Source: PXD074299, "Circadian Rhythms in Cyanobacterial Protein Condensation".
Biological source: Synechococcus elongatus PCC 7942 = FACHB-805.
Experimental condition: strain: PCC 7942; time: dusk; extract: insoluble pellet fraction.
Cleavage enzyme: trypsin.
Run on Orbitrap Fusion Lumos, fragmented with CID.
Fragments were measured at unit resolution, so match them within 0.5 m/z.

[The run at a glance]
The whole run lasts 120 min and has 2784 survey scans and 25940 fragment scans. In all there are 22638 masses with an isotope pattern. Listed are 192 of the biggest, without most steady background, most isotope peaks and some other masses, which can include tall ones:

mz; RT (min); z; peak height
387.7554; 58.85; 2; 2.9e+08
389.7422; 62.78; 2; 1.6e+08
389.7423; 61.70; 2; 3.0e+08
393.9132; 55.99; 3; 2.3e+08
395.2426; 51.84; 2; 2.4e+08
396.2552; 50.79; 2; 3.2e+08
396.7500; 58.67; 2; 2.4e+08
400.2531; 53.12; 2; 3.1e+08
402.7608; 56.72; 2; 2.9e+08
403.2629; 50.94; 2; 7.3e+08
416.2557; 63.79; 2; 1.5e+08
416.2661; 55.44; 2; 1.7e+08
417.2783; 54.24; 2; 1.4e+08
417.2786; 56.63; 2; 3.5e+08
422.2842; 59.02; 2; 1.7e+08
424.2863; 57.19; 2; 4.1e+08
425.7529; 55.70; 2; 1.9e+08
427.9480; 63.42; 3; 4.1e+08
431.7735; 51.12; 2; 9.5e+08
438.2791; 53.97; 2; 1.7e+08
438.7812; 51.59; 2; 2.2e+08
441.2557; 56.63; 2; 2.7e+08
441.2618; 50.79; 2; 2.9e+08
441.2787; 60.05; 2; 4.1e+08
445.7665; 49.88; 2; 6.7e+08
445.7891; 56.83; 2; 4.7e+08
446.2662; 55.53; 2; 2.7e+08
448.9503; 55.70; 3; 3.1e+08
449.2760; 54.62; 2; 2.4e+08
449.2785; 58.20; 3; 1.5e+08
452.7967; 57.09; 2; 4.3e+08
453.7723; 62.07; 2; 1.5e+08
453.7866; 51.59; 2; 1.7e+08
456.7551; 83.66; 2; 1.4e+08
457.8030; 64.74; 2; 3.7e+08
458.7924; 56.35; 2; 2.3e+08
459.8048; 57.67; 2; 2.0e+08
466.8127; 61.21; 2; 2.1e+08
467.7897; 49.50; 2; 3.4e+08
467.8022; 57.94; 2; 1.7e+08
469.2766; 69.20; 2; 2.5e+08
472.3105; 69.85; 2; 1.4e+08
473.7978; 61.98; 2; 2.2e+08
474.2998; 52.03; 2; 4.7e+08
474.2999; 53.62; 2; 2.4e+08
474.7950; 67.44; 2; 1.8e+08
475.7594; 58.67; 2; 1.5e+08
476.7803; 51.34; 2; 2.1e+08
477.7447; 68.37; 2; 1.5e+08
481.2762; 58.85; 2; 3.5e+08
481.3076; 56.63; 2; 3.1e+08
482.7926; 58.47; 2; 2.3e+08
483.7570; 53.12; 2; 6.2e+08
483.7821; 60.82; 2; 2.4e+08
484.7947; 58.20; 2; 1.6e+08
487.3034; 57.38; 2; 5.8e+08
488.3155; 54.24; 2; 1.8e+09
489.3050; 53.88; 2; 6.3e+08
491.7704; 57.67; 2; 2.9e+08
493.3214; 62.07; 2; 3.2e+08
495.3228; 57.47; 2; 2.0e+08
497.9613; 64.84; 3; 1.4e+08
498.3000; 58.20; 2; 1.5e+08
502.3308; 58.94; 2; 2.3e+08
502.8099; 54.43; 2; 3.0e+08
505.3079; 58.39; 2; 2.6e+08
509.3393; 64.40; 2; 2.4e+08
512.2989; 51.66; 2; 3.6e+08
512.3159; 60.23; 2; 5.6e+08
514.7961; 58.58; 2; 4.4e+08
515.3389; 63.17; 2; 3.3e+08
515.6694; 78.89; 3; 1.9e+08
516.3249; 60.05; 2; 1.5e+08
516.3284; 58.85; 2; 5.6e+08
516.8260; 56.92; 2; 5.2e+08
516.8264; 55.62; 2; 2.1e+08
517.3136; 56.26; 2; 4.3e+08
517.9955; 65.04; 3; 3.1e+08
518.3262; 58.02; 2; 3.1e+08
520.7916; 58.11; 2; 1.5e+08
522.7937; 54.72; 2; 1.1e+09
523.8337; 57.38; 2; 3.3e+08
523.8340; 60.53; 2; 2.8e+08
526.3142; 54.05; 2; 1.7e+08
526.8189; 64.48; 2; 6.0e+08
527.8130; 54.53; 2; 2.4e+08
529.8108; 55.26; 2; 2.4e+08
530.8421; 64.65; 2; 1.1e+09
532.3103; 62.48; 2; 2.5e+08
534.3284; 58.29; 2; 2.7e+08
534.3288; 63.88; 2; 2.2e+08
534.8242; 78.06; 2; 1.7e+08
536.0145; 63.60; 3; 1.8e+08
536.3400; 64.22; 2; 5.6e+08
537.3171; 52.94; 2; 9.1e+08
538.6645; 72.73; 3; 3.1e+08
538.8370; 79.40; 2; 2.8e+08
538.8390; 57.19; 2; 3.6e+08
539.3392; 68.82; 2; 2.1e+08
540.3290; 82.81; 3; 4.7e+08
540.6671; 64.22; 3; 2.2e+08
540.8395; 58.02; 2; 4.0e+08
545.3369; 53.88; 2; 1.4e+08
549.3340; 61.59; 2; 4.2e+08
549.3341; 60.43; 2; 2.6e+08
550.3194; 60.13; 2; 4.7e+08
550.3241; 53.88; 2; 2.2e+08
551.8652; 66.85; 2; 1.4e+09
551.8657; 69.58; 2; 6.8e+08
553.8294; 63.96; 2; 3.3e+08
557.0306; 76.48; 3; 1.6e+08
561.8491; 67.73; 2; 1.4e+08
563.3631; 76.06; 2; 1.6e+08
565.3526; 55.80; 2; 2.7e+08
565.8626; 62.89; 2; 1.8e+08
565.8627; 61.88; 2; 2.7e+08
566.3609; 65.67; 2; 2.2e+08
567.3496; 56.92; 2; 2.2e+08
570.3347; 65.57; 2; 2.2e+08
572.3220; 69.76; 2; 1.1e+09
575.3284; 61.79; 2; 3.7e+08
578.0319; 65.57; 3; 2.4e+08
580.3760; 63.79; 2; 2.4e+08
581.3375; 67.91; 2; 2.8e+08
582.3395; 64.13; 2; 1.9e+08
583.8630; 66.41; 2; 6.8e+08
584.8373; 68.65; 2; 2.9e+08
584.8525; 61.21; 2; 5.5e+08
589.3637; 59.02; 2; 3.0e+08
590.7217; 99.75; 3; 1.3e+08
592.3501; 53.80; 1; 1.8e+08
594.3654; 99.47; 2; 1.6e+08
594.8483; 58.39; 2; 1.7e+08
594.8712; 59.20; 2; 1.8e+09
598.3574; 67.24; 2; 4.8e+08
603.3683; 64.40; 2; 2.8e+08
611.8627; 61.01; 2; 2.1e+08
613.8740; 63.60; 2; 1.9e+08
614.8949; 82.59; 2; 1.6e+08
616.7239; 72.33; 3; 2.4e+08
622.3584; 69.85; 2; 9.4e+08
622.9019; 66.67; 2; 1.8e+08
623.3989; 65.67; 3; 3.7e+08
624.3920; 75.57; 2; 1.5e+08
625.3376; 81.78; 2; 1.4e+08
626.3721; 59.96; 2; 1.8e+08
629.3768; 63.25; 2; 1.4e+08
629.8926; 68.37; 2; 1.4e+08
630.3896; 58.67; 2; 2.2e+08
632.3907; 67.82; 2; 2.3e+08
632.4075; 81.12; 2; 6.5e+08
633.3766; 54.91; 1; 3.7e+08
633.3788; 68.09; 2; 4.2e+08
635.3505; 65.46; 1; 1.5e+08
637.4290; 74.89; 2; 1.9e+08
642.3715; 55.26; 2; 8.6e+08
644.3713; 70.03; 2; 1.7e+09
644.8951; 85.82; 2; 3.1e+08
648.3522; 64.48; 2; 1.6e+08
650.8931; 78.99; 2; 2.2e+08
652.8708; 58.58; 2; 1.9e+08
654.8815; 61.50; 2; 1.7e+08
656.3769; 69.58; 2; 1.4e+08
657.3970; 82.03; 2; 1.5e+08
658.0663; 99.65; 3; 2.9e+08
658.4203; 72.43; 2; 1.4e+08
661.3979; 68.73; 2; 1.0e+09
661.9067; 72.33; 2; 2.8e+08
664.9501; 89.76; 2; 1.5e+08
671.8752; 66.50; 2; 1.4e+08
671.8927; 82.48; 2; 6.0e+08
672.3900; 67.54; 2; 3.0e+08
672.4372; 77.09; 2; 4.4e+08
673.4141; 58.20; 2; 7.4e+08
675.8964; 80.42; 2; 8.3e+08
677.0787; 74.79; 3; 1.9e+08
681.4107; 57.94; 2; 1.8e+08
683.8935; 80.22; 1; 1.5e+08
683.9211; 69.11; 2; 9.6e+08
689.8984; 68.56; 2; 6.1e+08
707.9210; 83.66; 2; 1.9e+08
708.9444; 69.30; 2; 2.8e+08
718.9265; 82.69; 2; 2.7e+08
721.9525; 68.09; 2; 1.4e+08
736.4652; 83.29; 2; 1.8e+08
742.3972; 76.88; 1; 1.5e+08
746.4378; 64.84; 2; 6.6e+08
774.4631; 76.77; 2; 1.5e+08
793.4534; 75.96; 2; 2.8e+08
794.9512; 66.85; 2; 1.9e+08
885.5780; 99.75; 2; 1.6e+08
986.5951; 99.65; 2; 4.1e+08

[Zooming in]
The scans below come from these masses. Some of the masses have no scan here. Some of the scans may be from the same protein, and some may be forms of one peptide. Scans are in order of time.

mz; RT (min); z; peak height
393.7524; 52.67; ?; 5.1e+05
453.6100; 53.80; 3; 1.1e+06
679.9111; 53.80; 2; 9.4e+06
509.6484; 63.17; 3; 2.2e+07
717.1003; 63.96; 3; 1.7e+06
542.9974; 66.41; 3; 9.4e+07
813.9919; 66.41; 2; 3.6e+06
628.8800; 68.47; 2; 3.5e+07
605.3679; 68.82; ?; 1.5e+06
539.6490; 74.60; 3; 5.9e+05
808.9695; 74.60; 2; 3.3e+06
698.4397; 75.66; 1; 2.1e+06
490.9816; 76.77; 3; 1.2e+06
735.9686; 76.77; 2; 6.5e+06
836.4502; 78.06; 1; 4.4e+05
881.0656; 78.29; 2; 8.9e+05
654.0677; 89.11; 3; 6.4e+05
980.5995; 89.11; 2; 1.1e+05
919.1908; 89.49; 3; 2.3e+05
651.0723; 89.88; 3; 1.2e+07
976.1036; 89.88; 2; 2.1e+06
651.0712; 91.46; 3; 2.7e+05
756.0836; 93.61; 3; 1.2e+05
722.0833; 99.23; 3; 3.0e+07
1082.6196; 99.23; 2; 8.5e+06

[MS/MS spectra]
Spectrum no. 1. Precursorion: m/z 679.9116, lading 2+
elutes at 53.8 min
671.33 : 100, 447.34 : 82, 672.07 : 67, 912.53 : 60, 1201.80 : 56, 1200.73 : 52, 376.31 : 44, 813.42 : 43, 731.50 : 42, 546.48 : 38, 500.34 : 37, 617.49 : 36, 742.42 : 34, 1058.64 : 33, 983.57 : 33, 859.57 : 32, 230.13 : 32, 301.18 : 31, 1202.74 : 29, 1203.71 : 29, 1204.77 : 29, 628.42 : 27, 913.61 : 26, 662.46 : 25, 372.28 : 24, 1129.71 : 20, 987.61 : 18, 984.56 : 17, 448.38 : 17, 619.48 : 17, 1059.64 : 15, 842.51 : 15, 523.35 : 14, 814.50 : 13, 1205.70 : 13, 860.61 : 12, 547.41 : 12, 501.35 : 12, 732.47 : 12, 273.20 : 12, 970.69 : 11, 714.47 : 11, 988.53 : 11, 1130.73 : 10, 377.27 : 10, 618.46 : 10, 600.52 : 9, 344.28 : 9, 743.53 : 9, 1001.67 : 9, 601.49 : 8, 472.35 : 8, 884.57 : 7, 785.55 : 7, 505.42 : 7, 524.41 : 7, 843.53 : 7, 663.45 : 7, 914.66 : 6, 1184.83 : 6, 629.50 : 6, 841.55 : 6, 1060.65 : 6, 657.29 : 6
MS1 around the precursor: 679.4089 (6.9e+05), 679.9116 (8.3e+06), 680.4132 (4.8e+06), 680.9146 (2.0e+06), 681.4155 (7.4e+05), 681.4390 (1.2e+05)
Best candidate: [+229.1629]-AAQQNAVAK[+229.1629] (99%)
Ion assignments:
- 671.33: precursor-H2O++
- 447.34: y(2)
- 912.53: b(7)
- 376.31: y(1)
- 813.42: b(6)
- 731.50: y(5)
- 546.48: y(3)
- 500.34: b(3)
- 617.49: y(4)
- 742.42: b(5)
- 1058.64: y(8)
- 983.57: b(8)
- 859.57: y(6)
- 301.18: b(1)
- 628.42: b(4)
- 913.61: b(7) isotope
- 372.28: b(2)
- 987.61: y(7)
- 984.56: b(8) isotope
- 448.38: y(2) isotope
- 1059.64: y(8) isotope
- 842.51: y(6)-NH3
- 814.50: b(6) isotope
- 860.61: y(6) isotope
- 547.41: y(3) isotope
- 501.35: b(3) isotope
- 732.47: y(5) isotope
- 273.20: a(1)
- 714.47: y(5)-NH3 or a(5)
- 988.53: y(7) isotope
- 377.27: y(1) isotope
- 618.46: y(4) isotope
- 344.28: a(2)
- 743.53: b(5) isotope
- 472.35: a(3)
- 884.57: a(7)
- 785.55: a(6)
- 843.53: y(6)-NH3 isotope
- 629.50: b(4) isotope
- 841.55: y(6)-H2O

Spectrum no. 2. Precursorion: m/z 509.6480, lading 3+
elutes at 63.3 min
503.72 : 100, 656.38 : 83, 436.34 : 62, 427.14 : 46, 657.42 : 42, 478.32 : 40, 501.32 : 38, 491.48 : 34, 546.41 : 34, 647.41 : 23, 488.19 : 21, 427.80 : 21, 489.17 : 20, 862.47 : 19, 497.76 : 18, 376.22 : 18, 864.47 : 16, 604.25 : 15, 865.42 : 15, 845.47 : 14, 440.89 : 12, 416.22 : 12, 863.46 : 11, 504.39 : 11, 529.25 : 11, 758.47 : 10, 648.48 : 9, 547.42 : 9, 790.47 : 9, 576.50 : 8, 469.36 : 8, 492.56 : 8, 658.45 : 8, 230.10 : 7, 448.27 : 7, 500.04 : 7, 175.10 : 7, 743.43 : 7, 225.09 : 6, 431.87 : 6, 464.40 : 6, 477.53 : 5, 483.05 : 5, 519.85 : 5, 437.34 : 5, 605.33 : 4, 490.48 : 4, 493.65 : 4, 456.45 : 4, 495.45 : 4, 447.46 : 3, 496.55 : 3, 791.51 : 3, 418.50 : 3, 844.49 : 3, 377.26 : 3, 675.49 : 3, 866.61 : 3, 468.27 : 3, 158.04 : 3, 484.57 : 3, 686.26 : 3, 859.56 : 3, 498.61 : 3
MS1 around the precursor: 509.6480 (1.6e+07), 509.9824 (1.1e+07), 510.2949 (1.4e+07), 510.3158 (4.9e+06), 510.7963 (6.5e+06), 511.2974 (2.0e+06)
Best candidate: [+229.1629]-IVVDSHTGLK[+229.1629] (99%)
Ion assignments:
- 503.72: precursor-H2O+++
- 656.38: b(4)
- 436.34: y(6)++
- 657.42: b(4) isotope
- 491.48: b(7)++
- 546.41: y(3)
- 647.41: y(4)
- 862.47: b(6)-H2O
- 376.22: y(1)
- 440.89: b(6)++
- 863.46: b(6)-H2O isotope
- 529.25: y(3)-NH3
- 648.48: y(4) isotope
- 547.42: y(3) isotope
- 576.50: b(9)++
- 743.43: b(5)
- 519.85: b(8)++
- 377.26: y(1) isotope

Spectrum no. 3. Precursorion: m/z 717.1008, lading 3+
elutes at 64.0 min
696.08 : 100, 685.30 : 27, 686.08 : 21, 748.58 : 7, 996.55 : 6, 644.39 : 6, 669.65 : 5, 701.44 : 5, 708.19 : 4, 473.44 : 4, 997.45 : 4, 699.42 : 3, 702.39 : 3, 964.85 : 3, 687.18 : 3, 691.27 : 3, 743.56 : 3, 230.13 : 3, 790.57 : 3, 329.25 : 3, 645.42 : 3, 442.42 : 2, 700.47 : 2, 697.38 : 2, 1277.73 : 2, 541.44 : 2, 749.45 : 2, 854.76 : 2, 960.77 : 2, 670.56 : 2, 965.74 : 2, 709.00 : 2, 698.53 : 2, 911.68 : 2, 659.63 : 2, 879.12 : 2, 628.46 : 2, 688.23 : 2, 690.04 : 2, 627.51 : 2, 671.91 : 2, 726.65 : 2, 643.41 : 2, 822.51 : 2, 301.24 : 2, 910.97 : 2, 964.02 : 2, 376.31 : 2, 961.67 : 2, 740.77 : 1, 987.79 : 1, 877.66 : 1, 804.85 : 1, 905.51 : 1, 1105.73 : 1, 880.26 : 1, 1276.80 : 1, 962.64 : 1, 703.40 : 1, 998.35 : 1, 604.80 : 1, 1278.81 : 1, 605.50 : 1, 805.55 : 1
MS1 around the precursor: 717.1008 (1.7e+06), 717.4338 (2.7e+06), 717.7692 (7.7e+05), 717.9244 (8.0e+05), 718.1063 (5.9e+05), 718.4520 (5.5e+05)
Best candidate: [+229.1629]-VLVQVM[+15.9949]K[+229.1629]EPTSSK[+229.1629] (90%)
Ion assignments:
- 748.58: y(5)
- 669.65: b(4)
- 701.44: b(8)++
- 329.25: b(1)
- 442.42: b(2)
- 541.44: b(3)
- 749.45: y(5) isotope
- 854.76: y(11)++
- 670.56: b(4) isotope

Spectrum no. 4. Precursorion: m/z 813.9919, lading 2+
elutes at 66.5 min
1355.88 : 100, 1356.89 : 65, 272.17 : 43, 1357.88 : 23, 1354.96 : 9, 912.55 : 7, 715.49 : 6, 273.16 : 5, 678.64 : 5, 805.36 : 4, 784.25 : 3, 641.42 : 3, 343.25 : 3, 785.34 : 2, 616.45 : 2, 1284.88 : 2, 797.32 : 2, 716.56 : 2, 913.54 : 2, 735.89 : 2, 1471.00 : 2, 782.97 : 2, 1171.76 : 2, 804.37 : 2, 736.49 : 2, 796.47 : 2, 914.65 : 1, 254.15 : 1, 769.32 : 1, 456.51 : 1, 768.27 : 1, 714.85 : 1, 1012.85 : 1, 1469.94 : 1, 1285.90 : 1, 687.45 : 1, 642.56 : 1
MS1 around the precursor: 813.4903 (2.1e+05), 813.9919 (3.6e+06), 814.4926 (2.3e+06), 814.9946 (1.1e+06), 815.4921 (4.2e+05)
Best candidate: [+229.1629]-LLC[+57.0215]VPAK[+229.1629]DPR (99%)
Ion assignments:
- 1355.88: b(8)
- 1356.89: b(8) isotope
- 272.17: y(2)
- 912.55: y(6)
- 715.49: b(4)
- 678.64: b(8)++
- 343.25: b(1)
- 616.45: b(3)
- 1284.88: y(9)
- 716.56: b(4) isotope
- 913.54: y(6) isotope
- 1285.90: y(9) isotope

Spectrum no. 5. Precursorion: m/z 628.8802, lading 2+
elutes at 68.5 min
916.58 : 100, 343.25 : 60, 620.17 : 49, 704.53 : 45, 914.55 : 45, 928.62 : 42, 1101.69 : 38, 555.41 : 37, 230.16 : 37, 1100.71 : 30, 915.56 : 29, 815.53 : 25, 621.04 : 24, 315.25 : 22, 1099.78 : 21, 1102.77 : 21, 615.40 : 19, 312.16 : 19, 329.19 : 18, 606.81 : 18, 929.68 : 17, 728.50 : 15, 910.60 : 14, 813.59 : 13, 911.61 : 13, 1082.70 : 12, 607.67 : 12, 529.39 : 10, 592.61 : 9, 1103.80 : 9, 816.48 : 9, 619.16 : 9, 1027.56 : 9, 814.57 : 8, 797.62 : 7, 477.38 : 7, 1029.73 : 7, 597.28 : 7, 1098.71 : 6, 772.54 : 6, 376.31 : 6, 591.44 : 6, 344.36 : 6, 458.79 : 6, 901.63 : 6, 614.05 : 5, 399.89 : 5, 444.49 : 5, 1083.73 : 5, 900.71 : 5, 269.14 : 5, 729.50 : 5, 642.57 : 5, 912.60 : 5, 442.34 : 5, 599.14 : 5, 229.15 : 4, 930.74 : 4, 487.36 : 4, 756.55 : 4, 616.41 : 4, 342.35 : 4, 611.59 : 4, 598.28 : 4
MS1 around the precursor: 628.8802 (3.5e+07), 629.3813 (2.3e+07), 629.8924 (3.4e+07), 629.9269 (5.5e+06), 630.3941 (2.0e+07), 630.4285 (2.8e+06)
Best candidate: [+229.1629]-LTGNISLPGR (99%)
Ion assignments:
- 343.25: b(1)
- 620.17: precursor-H2O++
- 914.55: y(9)
- 928.62: b(7)
- 915.56: y(9) isotope
- 815.53: b(6)
- 315.25: a(1)
- 615.40: b(4)
- 312.16: y(3)-NH3
- 329.19: y(3)
- 929.68: b(7) isotope
- 728.50: b(5)
- 910.60: b(7)-H2O
- 813.59: y(8)
- 1082.70: b(9)
- 529.39: y(5)
- 816.48: b(6) isotope
- 814.57: y(8) isotope
- 797.62: b(6)-H2O
- 444.49: b(2)
- 1083.73: b(9) isotope
- 900.71: a(7)
- 729.50: b(5) isotope
- 642.57: y(6)
- 442.34: y(4)
- 756.55: y(7)
- 616.41: b(4) isotope

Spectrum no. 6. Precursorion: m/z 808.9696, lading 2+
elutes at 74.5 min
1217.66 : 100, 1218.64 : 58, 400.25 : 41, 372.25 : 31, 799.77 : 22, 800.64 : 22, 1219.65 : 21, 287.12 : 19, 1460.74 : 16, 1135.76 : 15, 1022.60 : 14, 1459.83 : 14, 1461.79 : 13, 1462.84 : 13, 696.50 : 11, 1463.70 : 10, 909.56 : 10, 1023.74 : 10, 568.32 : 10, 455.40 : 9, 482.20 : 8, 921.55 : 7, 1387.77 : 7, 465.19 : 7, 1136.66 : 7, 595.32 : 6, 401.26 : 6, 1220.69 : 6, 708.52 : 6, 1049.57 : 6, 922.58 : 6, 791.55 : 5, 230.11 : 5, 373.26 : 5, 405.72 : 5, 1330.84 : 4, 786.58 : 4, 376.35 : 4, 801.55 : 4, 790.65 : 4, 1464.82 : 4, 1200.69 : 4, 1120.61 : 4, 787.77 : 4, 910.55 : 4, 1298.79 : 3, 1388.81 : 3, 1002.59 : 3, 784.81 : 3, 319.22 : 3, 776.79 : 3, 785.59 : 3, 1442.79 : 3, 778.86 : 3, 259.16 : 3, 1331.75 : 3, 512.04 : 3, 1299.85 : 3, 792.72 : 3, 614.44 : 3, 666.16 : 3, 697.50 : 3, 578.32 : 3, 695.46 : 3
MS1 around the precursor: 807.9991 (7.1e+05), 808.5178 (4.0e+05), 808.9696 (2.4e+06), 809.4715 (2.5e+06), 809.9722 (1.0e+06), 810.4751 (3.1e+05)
Best candidate: [+229.1629]-GLPAQNVLLYGSR (99%)
Ion assignments:
- 1217.66: y(11)
- 1218.64: y(11) isotope
- 400.25: b(2)
- 372.25: a(2)
- 799.77: precursor-H2O++
- 287.12: b(1)
- 1135.76: b(9)
- 1022.60: b(8)
- 696.50: b(5)
- 909.56: b(7)
- 1023.74: b(8) isotope
- 568.32: b(4)
- 482.20: y(4)
- 921.55: y(8)
- 465.19: y(4)-NH3
- 1136.66: b(9) isotope
- 595.32: y(5)
- 401.26: b(2) isotope
- 708.52: y(6)
- 1049.57: y(9)
- 1330.84: y(12)
- 1200.69: y(11)-NH3
- 1120.61: y(10)
- 910.55: b(7) isotope
- 1298.79: b(10)
- 319.22: y(3)
- 1442.79: b(12)
- 259.16: a(1)
- 1331.75: y(12) isotope
- 1299.85: b(10) isotope
- 697.50: b(5) isotope
- 578.32: y(5)-NH3

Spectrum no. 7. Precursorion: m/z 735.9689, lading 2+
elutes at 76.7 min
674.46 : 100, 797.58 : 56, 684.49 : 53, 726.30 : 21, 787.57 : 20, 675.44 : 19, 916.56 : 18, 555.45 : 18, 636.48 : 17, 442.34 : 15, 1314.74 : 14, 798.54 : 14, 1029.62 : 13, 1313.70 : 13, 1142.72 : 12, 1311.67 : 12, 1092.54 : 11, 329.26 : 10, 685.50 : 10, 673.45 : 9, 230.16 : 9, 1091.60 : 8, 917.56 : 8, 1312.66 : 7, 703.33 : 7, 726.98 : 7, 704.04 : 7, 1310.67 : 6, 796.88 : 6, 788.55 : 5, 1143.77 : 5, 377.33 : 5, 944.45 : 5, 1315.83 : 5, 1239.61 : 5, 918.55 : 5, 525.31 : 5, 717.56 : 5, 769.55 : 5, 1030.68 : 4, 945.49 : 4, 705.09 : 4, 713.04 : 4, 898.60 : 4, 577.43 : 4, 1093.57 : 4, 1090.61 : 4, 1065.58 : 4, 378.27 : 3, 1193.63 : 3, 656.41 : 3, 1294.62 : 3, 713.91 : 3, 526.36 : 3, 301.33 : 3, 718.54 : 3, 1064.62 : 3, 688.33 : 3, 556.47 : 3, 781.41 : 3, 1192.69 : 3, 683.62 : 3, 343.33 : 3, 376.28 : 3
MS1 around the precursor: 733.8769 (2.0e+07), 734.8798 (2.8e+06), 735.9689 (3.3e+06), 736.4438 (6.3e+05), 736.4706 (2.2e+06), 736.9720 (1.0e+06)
Best candidate: [+229.1629]-VLIEIPGGSK[+229.1629] (99%)
Ion assignments:
- 674.46: y(5)
- 797.58: b(5)
- 684.49: b(4)
- 787.57: y(6)
- 675.44: y(5) isotope
- 916.56: y(7)
- 555.45: b(3)
- 442.34: b(2)
- 798.54: b(5) isotope
- 1029.62: y(8)
- 1142.72: y(9)
- 329.26: b(1)
- 685.50: b(4) isotope
- 917.56: y(7) isotope
- 726.98: precursor-H2O++
- 788.55: y(6) isotope
- 1143.77: y(9) isotope
- 1030.68: y(8) isotope
- 898.60: y(7)-H2O
- 577.43: y(4)
- 301.33: a(1)
- 556.47: b(3) isotope
- 376.28: y(1)

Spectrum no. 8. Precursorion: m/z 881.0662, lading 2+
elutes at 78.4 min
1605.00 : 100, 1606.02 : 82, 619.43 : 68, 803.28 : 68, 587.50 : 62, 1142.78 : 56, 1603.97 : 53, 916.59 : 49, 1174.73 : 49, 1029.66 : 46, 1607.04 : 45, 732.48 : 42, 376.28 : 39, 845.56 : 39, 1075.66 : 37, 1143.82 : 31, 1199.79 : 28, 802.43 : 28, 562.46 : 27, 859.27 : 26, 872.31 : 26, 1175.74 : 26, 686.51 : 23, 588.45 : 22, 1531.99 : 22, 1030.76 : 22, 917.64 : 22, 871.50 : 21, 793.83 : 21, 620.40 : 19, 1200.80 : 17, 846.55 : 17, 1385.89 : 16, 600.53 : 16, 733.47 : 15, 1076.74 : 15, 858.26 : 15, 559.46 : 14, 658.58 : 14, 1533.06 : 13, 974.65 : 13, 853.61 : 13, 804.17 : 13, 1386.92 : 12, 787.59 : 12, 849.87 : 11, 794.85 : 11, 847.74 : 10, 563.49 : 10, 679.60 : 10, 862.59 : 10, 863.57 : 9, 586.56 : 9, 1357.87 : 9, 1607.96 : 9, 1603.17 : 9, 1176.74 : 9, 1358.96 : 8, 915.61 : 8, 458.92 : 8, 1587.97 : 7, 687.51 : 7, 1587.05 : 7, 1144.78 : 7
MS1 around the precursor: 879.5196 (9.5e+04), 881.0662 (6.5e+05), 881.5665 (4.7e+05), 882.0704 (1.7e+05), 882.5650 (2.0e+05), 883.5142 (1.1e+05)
Best candidate: [+229.1629]-K[+229.1629]VTEILGWK[+229.1629] (99%)
Ion assignments:
- 619.43: y(3)
- 587.50: b(1)
- 1142.78: b(6)
- 916.59: b(4)
- 1174.73: y(8)
- 1029.66: b(5)
- 732.48: y(4)
- 376.28: y(1)
- 845.56: y(5)
- 1075.66: y(7)
- 1143.82: b(6) isotope
- 1199.79: b(7)
- 562.46: y(2)
- 872.31: precursor-H2O++
- 1175.74: y(8) isotope
- 686.51: b(2)
- 588.45: b(1) isotope
- 1030.76: b(5) isotope
- 917.64: b(4) isotope
- 620.40: y(3) isotope
- 1200.80: b(7) isotope
- 846.55: y(5) isotope
- 1385.89: b(8)
- 600.53: b(7)++
- 733.47: y(4) isotope
- 1076.74: y(7) isotope
- 559.46: a(1)
- 658.58: a(2)
- 974.65: y(6)
- 1386.92: b(8) isotope
- 787.59: b(3)
- 563.49: y(2) isotope
- 1357.87: a(8)
- 458.92: b(4)++
- 687.51: b(2) isotope

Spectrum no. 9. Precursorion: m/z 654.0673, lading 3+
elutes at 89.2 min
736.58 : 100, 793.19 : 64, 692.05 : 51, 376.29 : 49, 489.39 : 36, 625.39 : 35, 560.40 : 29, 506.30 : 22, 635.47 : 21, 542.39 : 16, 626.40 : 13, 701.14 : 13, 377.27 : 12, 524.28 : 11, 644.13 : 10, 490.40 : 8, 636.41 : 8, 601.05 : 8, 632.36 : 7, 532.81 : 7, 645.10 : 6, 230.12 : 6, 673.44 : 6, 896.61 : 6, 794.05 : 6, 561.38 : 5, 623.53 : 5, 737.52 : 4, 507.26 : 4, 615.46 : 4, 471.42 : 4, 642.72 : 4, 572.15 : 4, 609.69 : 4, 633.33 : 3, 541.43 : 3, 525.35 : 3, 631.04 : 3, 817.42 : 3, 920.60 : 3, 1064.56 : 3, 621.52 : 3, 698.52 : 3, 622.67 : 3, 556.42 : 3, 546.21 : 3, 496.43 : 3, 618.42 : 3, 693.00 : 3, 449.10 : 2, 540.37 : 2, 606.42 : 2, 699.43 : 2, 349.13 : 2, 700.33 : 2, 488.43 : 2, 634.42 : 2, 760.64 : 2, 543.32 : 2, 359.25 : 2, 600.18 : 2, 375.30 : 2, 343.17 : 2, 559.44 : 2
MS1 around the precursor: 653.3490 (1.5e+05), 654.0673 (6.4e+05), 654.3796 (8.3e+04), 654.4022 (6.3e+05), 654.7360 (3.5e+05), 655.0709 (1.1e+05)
Best candidate: [+229.1629]-QIAIPFTEASLALK[+229.1629] (99%)
Ion assignments:
- 736.58: b(12)++
- 793.19: b(13)++
- 692.05: b(11)-H2O++
- 376.29: y(1)
- 489.39: y(2)
- 560.40: y(3)
- 635.47: b(10)-H2O++
- 542.39: b(3)
- 701.14: b(11)++ or y(11)-H2O++
- 377.27: y(1) isotope
- 524.28: b(3)-H2O
- 490.40: y(2) isotope
- 673.44: y(4)
- 561.38: y(3) isotope
- 760.64: y(5)
- 543.32: b(3) isotope
- 359.25: y(1)-NH3

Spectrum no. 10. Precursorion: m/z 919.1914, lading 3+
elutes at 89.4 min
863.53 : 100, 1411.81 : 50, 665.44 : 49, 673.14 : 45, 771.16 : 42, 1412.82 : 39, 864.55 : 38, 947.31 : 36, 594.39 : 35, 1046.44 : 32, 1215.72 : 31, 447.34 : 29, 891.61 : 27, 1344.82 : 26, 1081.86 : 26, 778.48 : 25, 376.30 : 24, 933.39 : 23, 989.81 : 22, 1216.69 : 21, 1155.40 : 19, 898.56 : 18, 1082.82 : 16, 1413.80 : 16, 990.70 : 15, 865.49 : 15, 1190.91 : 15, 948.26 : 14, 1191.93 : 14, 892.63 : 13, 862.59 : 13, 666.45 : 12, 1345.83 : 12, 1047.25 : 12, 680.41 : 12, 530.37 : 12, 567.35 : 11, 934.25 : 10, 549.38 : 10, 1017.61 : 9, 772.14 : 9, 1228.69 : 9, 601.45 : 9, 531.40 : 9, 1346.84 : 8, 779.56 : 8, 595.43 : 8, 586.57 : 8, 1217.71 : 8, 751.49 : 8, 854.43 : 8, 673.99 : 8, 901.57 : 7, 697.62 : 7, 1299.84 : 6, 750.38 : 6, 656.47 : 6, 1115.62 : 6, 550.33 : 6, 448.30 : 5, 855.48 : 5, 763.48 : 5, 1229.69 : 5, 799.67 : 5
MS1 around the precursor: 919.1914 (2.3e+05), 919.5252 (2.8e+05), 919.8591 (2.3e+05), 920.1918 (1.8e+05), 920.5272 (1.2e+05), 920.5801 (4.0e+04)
Best candidate: [+229.1629]-LM[+31.9898]LMIPGPTPVPEQVLLAM[+15.9949]AK[+229.1629] (55%) / [+229.1629]-LMLM[+31.9898]IPGPTPVPEQVLLAM[+15.9949]AK[+229.1629] (35%)
Ion assignments, assuming the first:
- 863.53: b(5)
- 1411.81: b(11)
- 665.44: y(4)
- 673.14: y(10)++
- 771.16: y(12)++
- 1412.82: b(11) isotope
- 864.55: b(5) isotope
- 947.31: y(16)++
- 594.39: y(3)
- 1046.44: b(17)++
- 1215.72: b(9)
- 447.34: y(2)
- 891.61: y(6)
- 1344.82: y(10)
- 1081.86: b(18)++
- 778.48: y(5)
- 376.30: y(1)
- 933.39: b(15)++
- 989.81: b(16)++
- 1216.69: b(9) isotope
- 1155.40: b(19)++
- 898.56: y(15)++
- 990.70: y(7)
- 1190.91: b(20)++
- 892.63: y(6) isotope
- 666.45: y(4) isotope
- 1345.83: y(10) isotope
- 1017.61: b(7)
- 601.45: b(3)-H2O
- 779.56: y(5) isotope
- 595.43: y(3) isotope
- 697.62: b(11)-H2O++
- 750.38: b(4)
- 448.30: y(2) isotope

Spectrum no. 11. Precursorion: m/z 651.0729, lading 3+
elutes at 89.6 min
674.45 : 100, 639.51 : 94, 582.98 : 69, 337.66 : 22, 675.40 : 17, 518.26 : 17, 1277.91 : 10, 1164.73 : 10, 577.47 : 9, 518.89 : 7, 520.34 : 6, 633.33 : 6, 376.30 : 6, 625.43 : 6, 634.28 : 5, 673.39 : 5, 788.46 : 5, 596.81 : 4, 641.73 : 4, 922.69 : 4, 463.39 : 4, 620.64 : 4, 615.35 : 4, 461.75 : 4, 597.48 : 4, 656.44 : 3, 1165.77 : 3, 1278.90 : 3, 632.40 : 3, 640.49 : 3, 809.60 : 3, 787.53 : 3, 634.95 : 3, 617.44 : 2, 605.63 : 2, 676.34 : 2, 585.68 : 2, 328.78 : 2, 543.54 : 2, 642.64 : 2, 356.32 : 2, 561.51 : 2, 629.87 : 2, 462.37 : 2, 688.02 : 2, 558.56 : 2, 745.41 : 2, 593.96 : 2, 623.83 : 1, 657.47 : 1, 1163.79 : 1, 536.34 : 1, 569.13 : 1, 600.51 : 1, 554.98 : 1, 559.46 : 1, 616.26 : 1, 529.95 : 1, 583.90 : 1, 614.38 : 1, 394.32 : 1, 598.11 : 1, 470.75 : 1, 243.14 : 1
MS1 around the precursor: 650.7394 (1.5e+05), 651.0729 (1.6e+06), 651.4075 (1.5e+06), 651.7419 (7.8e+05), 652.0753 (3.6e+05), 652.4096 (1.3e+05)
Relative to scan 7, this peptide measures about 480.27 Da heavier. The peaks in common include scan 7's y(1), y(4), y(5) and y(6). Moved by the same mass: scan 7's b(1) to 809.60 (b(6) here), b(2) to 922.69 (b(7) here), b(4) to 1164.73 (b(9) here), b(5) to 1277.91 (b(10) here).
Best candidate: [+229.1629]-PGLVNVLIEIPGGSK[+229.1629] (99%)
Ion assignments:
- 674.45: y(5)
- 639.51: b(10)++
- 582.98: b(9)++
- 337.66: y(5)++
- 675.40: y(5) isotope
- 518.26: b(8)++
- 1277.91: b(10)
- 1164.73: b(9)
- 577.47: y(4)
- 520.34: y(3)
- 376.30: y(1)
- 788.46: b(14)++
- 922.69: b(7)
- 463.39: y(2)
- 656.44: y(5)-H2O
- 1165.77: b(9) isotope
- 1278.90: b(10) isotope
- 809.60: b(6)
- 787.53: y(6)
- 356.32: a(2)
- 657.47: y(5)-H2O isotope

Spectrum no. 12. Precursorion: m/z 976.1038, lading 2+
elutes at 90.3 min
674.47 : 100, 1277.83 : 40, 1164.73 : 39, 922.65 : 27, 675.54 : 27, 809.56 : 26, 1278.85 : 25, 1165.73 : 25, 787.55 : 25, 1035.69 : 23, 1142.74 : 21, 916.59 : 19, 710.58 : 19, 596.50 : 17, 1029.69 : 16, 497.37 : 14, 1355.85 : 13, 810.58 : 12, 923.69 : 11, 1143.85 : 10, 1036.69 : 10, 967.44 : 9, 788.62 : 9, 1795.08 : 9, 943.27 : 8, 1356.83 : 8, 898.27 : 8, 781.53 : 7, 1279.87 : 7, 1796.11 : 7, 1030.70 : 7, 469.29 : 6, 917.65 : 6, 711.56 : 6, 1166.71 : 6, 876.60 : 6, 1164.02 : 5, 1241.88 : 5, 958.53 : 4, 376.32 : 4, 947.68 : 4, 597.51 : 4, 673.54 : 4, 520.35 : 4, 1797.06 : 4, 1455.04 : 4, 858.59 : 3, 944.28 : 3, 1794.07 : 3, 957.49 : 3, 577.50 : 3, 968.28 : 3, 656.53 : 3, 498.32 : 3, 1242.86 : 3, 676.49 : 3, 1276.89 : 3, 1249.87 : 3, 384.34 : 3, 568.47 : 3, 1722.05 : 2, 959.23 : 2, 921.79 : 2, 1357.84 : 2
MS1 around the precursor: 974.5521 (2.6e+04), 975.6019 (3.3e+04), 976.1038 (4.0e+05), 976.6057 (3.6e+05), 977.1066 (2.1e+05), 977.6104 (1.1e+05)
Same neutral mass as scan 11, at another charge. Recurring here: scan 11's b(7), b(9), b(10), y(1), y(3), y(4), y(5) and y(6).
Best candidate: [+229.1629]-PGLVNVLIEIPGGSK[+229.1629] (99%)
Ion assignments:
- 674.47: y(5)
- 1277.83: b(10)
- 1164.73: b(9)
- 922.65: b(7)
- 675.54: y(5) isotope
- 809.56: b(6)
- 1278.85: b(10) isotope
- 1165.73: b(9) isotope
- 787.55: y(6)
- 1035.69: b(8)
- 1142.74: y(9)
- 916.59: y(7)
- 710.58: b(5)
- 596.50: b(4)
- 1029.69: y(8)
- 497.37: b(3)
- 1355.85: y(11)
- 810.58: b(6) isotope
- 923.69: b(7) isotope
- 1143.85: y(9) isotope
- 1036.69: b(8) isotope
- 967.44: precursor-H2O++
- 788.62: y(6) isotope
- 781.53: a(6)
- 1030.70: y(8) isotope
- 469.29: a(3)
- 917.65: y(7) isotope
- 711.56: b(5) isotope
- 1241.88: y(10)
- 376.32: y(1)
- 597.51: b(4) isotope
- 520.35: y(3)
- 1455.04: y(12)
- 577.50: y(4)
- 656.53: y(5)-H2O
- 498.32: b(3) isotope
- 1242.86: y(10) isotope
- 1249.87: a(10)
- 384.34: b(2)
- 568.47: a(4)

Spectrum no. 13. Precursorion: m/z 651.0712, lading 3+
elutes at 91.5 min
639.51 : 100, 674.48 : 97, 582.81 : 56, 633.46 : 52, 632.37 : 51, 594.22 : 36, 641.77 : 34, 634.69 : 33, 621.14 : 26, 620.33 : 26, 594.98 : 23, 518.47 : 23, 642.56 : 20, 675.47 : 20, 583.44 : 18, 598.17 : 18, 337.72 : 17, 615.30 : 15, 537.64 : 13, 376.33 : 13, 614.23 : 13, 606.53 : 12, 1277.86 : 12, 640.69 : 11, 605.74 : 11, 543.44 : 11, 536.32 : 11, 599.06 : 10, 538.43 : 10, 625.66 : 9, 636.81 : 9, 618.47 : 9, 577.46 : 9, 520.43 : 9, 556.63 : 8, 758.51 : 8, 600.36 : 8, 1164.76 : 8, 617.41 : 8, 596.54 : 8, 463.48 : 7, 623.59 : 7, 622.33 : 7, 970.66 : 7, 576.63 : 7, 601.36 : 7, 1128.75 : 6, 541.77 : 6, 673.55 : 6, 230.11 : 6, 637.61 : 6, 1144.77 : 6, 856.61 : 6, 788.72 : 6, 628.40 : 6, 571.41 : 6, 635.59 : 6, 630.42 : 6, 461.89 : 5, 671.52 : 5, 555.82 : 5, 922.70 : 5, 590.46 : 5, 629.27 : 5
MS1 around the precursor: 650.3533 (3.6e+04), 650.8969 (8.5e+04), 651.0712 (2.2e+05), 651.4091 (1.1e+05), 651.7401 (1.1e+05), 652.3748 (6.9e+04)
The same neutral mass as scan 12, in a different charge state. Shared peaks include scan 12's b(4), b(7), b(9), b(10), y(1), y(3), y(4) and y(5).
Best candidate: [+229.1629]-PGLVNVLIEIPGGSK[+229.1629] (99%)
Ion assignments:
- 639.51: b(10)++
- 674.48: y(5)
- 582.81: b(9)++
- 518.47: b(8)++
- 675.47: y(5) isotope
- 337.72: y(5)++
- 376.33: y(1)
- 1277.86: b(10)
- 577.46: y(4)
- 520.43: y(3)
- 1164.76: b(9)
- 596.54: b(4)
- 463.48: y(2)
- 788.72: b(14)++
- 630.42: b(10)-H2O++
- 461.89: b(7)++
- 922.70: b(7)

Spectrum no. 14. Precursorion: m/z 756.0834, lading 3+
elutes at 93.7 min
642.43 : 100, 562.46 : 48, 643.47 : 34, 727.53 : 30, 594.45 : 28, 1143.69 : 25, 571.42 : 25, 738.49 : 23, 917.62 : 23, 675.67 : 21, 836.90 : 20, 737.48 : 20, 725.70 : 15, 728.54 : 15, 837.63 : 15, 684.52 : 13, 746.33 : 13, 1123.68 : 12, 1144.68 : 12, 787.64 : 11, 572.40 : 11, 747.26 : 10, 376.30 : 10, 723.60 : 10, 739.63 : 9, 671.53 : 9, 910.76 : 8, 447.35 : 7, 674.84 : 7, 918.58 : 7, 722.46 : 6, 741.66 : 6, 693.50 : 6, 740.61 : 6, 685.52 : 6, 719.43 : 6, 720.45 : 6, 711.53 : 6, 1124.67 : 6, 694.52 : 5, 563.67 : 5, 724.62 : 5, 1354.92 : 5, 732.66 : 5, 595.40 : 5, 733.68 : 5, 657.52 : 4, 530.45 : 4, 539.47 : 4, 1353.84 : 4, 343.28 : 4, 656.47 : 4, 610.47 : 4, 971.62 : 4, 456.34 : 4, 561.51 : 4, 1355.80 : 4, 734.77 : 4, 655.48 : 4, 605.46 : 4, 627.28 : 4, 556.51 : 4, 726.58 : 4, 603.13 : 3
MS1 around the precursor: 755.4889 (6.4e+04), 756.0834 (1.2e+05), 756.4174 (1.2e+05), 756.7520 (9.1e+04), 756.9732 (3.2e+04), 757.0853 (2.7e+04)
Best candidate: [+229.1629]-LLFEANPEPM[+15.9949]WVFAK[+229.1629] (99%)
Ion assignments:
- 562.46: y(7)++
- 594.45: y(3)
- 1143.69: b(8)
- 917.62: b(6)
- 675.67: y(9)++
- 836.90: b(12)++
- 1123.68: y(7)
- 1144.68: b(8) isotope
- 787.64: b(11)++
- 376.30: y(1)
- 723.60: y(10)-H2O++
- 910.76: b(13)++
- 447.35: y(2)
- 918.58: b(6) isotope
- 693.50: y(4)
- 1124.67: y(7) isotope
- 595.40: y(3) isotope
- 343.28: b(1)
- 456.34: b(2)

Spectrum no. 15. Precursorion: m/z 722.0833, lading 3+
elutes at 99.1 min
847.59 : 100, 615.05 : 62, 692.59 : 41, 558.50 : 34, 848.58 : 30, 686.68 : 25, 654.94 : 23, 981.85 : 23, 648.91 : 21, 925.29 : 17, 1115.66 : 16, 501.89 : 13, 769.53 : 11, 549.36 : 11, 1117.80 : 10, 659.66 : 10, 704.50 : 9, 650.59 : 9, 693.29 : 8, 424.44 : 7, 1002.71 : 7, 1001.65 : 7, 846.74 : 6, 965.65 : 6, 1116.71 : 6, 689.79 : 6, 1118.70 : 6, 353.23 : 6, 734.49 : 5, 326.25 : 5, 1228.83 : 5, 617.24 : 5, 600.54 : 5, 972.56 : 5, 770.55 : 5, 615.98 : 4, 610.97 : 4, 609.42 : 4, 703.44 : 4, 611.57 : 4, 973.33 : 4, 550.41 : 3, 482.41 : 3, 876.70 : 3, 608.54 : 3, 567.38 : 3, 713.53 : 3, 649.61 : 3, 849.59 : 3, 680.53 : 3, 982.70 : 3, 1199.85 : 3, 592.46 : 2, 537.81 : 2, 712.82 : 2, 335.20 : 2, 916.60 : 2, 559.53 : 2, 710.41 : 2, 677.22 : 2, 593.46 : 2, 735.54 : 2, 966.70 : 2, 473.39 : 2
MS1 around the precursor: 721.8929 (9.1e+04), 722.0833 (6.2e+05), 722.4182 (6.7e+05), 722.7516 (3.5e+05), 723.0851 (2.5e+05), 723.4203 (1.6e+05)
Best candidate: [+229.1629]-LM[+15.9949]LMIPGPTPVPEQVLLA (45%) / [+229.1629]-LMLM[+15.9949]IPGPTPVPEQVLLA (25%)
Ion assignments, assuming the first:
- 847.59: b(5)
- 848.58: b(5) isotope
- 981.85: b(16)++
- 648.91: b(10)++
- 925.29: b(15)++
- 769.53: y(7)
- 650.59: y(13)-H2O++
- 1001.65: b(7)
- 965.65: y(9)
- 734.49: b(4)
- 600.54: b(9)++
- 770.55: y(7) isotope
- 1199.85: b(9)
- 735.54: b(4) isotope
- 966.70: y(9) isotope

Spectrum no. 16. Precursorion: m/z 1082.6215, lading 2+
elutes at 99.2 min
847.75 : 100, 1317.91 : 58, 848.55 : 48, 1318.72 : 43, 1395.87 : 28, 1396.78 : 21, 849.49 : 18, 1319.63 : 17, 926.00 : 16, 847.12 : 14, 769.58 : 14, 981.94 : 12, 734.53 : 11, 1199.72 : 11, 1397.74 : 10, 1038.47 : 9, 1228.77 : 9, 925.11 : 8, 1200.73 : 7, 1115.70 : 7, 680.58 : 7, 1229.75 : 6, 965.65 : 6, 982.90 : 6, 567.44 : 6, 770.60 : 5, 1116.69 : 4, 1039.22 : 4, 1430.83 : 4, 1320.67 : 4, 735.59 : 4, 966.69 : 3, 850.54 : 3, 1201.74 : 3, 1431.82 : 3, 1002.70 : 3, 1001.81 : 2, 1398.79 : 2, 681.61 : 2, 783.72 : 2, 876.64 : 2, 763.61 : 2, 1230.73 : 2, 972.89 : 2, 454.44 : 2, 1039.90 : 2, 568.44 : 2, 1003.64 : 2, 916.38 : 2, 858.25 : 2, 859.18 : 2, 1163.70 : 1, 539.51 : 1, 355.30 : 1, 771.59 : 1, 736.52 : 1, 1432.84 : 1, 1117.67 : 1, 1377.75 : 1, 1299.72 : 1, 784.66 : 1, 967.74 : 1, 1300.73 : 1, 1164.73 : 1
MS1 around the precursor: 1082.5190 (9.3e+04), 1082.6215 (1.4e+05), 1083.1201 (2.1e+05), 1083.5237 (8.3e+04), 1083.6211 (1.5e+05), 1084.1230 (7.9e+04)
Best candidate: [+229.1629]-LM[+15.9949]LMIPGPTPVPEQVLLA (40%) / [+229.1629]-LMLM[+15.9949]IPGPTPVPEQVLLA (35%)
Ion assignments, assuming the first:
- 847.75: b(5)
- 1317.91: y(13)
- 848.55: b(5) isotope
- 1318.72: y(13) isotope
- 1395.87: b(11)
- 1396.78: b(11) isotope
- 769.58: y(7)
- 734.53: b(4)
- 1199.72: b(9)
- 1200.73: b(9) isotope
- 965.65: y(9)
- 770.60: y(7) isotope
- 1430.83: y(14)
- 735.59: b(4) isotope
- 966.69: y(9) isotope
- 1431.82: y(14) isotope
- 1001.81: b(7)

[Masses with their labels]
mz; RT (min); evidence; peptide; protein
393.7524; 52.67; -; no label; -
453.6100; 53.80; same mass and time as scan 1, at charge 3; [+229.1629]-AAQQNAVAK[+229.1629]; Secretion protein HlyD (Q31KM1)
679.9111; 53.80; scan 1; [+229.1629]-AAQQNAVAK[+229.1629]; Secretion protein HlyD (Q31KM1)
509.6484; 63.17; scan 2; [+229.1629]-IVVDSHTGLK[+229.1629]; Ribonuclease, Rne/Rng family (Q31PW1)
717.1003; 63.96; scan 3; [+229.1629]-VLVQVM[+15.9949]K[+229.1629]EPTSSK[+229.1629]; Ribonuclease, Rne/Rng family (Q31PW1)
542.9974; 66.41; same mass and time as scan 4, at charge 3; [+229.1629]-LLC[+57.0215]VPAK[+229.1629]DPR; ppa
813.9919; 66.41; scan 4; [+229.1629]-LLC[+57.0215]VPAK[+229.1629]DPR; ppa
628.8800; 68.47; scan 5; [+229.1629]-LTGNISLPGR; Ribonuclease, Rne/Rng family (Q31PW1)
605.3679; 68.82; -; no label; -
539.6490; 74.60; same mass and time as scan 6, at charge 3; [+229.1629]-GLPAQNVLLYGSR; ATPase (Q31RN2)
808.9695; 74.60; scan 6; [+229.1629]-GLPAQNVLLYGSR; ATPase (Q31RN2)
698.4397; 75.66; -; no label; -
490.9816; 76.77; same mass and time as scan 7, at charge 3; [+229.1629]-VLIEIPGGSK[+229.1629]; ppa
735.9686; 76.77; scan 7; [+229.1629]-VLIEIPGGSK[+229.1629]; ppa
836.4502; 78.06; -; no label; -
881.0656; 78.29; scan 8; [+229.1629]-K[+229.1629]VTEILGWK[+229.1629]; ppa
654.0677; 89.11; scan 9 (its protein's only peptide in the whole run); [+229.1629]-QIAIPFTEASLALK[+229.1629]; Uncharacterized protein (Q31KL3) (rests on one peptide)
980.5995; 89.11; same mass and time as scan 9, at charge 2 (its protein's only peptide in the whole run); [+229.1629]-QIAIPFTEASLALK[+229.1629]; Uncharacterized protein (Q31KL3) (rests on one peptide)
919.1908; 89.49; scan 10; [+229.1629]-LM[+31.9898]LMIPGPTPVPEQVLLAM[+15.9949]AK[+229.1629] (site uncertain); Serine--glyoxylate transaminase (Q31RU6)
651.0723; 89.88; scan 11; [+229.1629]-PGLVNVLIEIPGGSK[+229.1629]; ppa
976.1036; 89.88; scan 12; [+229.1629]-PGLVNVLIEIPGGSK[+229.1629]; ppa
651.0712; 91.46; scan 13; [+229.1629]-PGLVNVLIEIPGGSK[+229.1629]; ppa
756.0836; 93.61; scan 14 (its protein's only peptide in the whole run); [+229.1629]-LLFEANPEPM[+15.9949]WVFAK[+229.1629]; Response regulator receiver modulated diguanylate cyclase/phosphodiesterase with PAS/PAC sensor(S) (Q31NI4) (rests on one peptide)
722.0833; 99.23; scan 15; [+229.1629]-LM[+15.9949]LMIPGPTPVPEQVLLA (only a guess); Serine--glyoxylate transaminase (Q31RU6), if the peptide is right
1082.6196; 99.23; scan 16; [+229.1629]-LM[+15.9949]LMIPGPTPVPEQVLLA (only a guess); Serine--glyoxylate transaminase (Q31RU6), if the peptide is right

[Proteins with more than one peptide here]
- Scans 2, 3 and 5: 3 peptides of Ribonuclease, Rne/Rng family (Synpcc7942_0878, Q31PW1). These scans cover residues 146-158, 162-171 and 274-283 of its 808 residues.
- Scans 4, 7, 8, 11, 12 and 13: 4 peptides of Inorganic pyrophosphatase (ppa, Q31NF6). These scans cover residues 12-26, 104-113 and 144-152 of its 170 residues.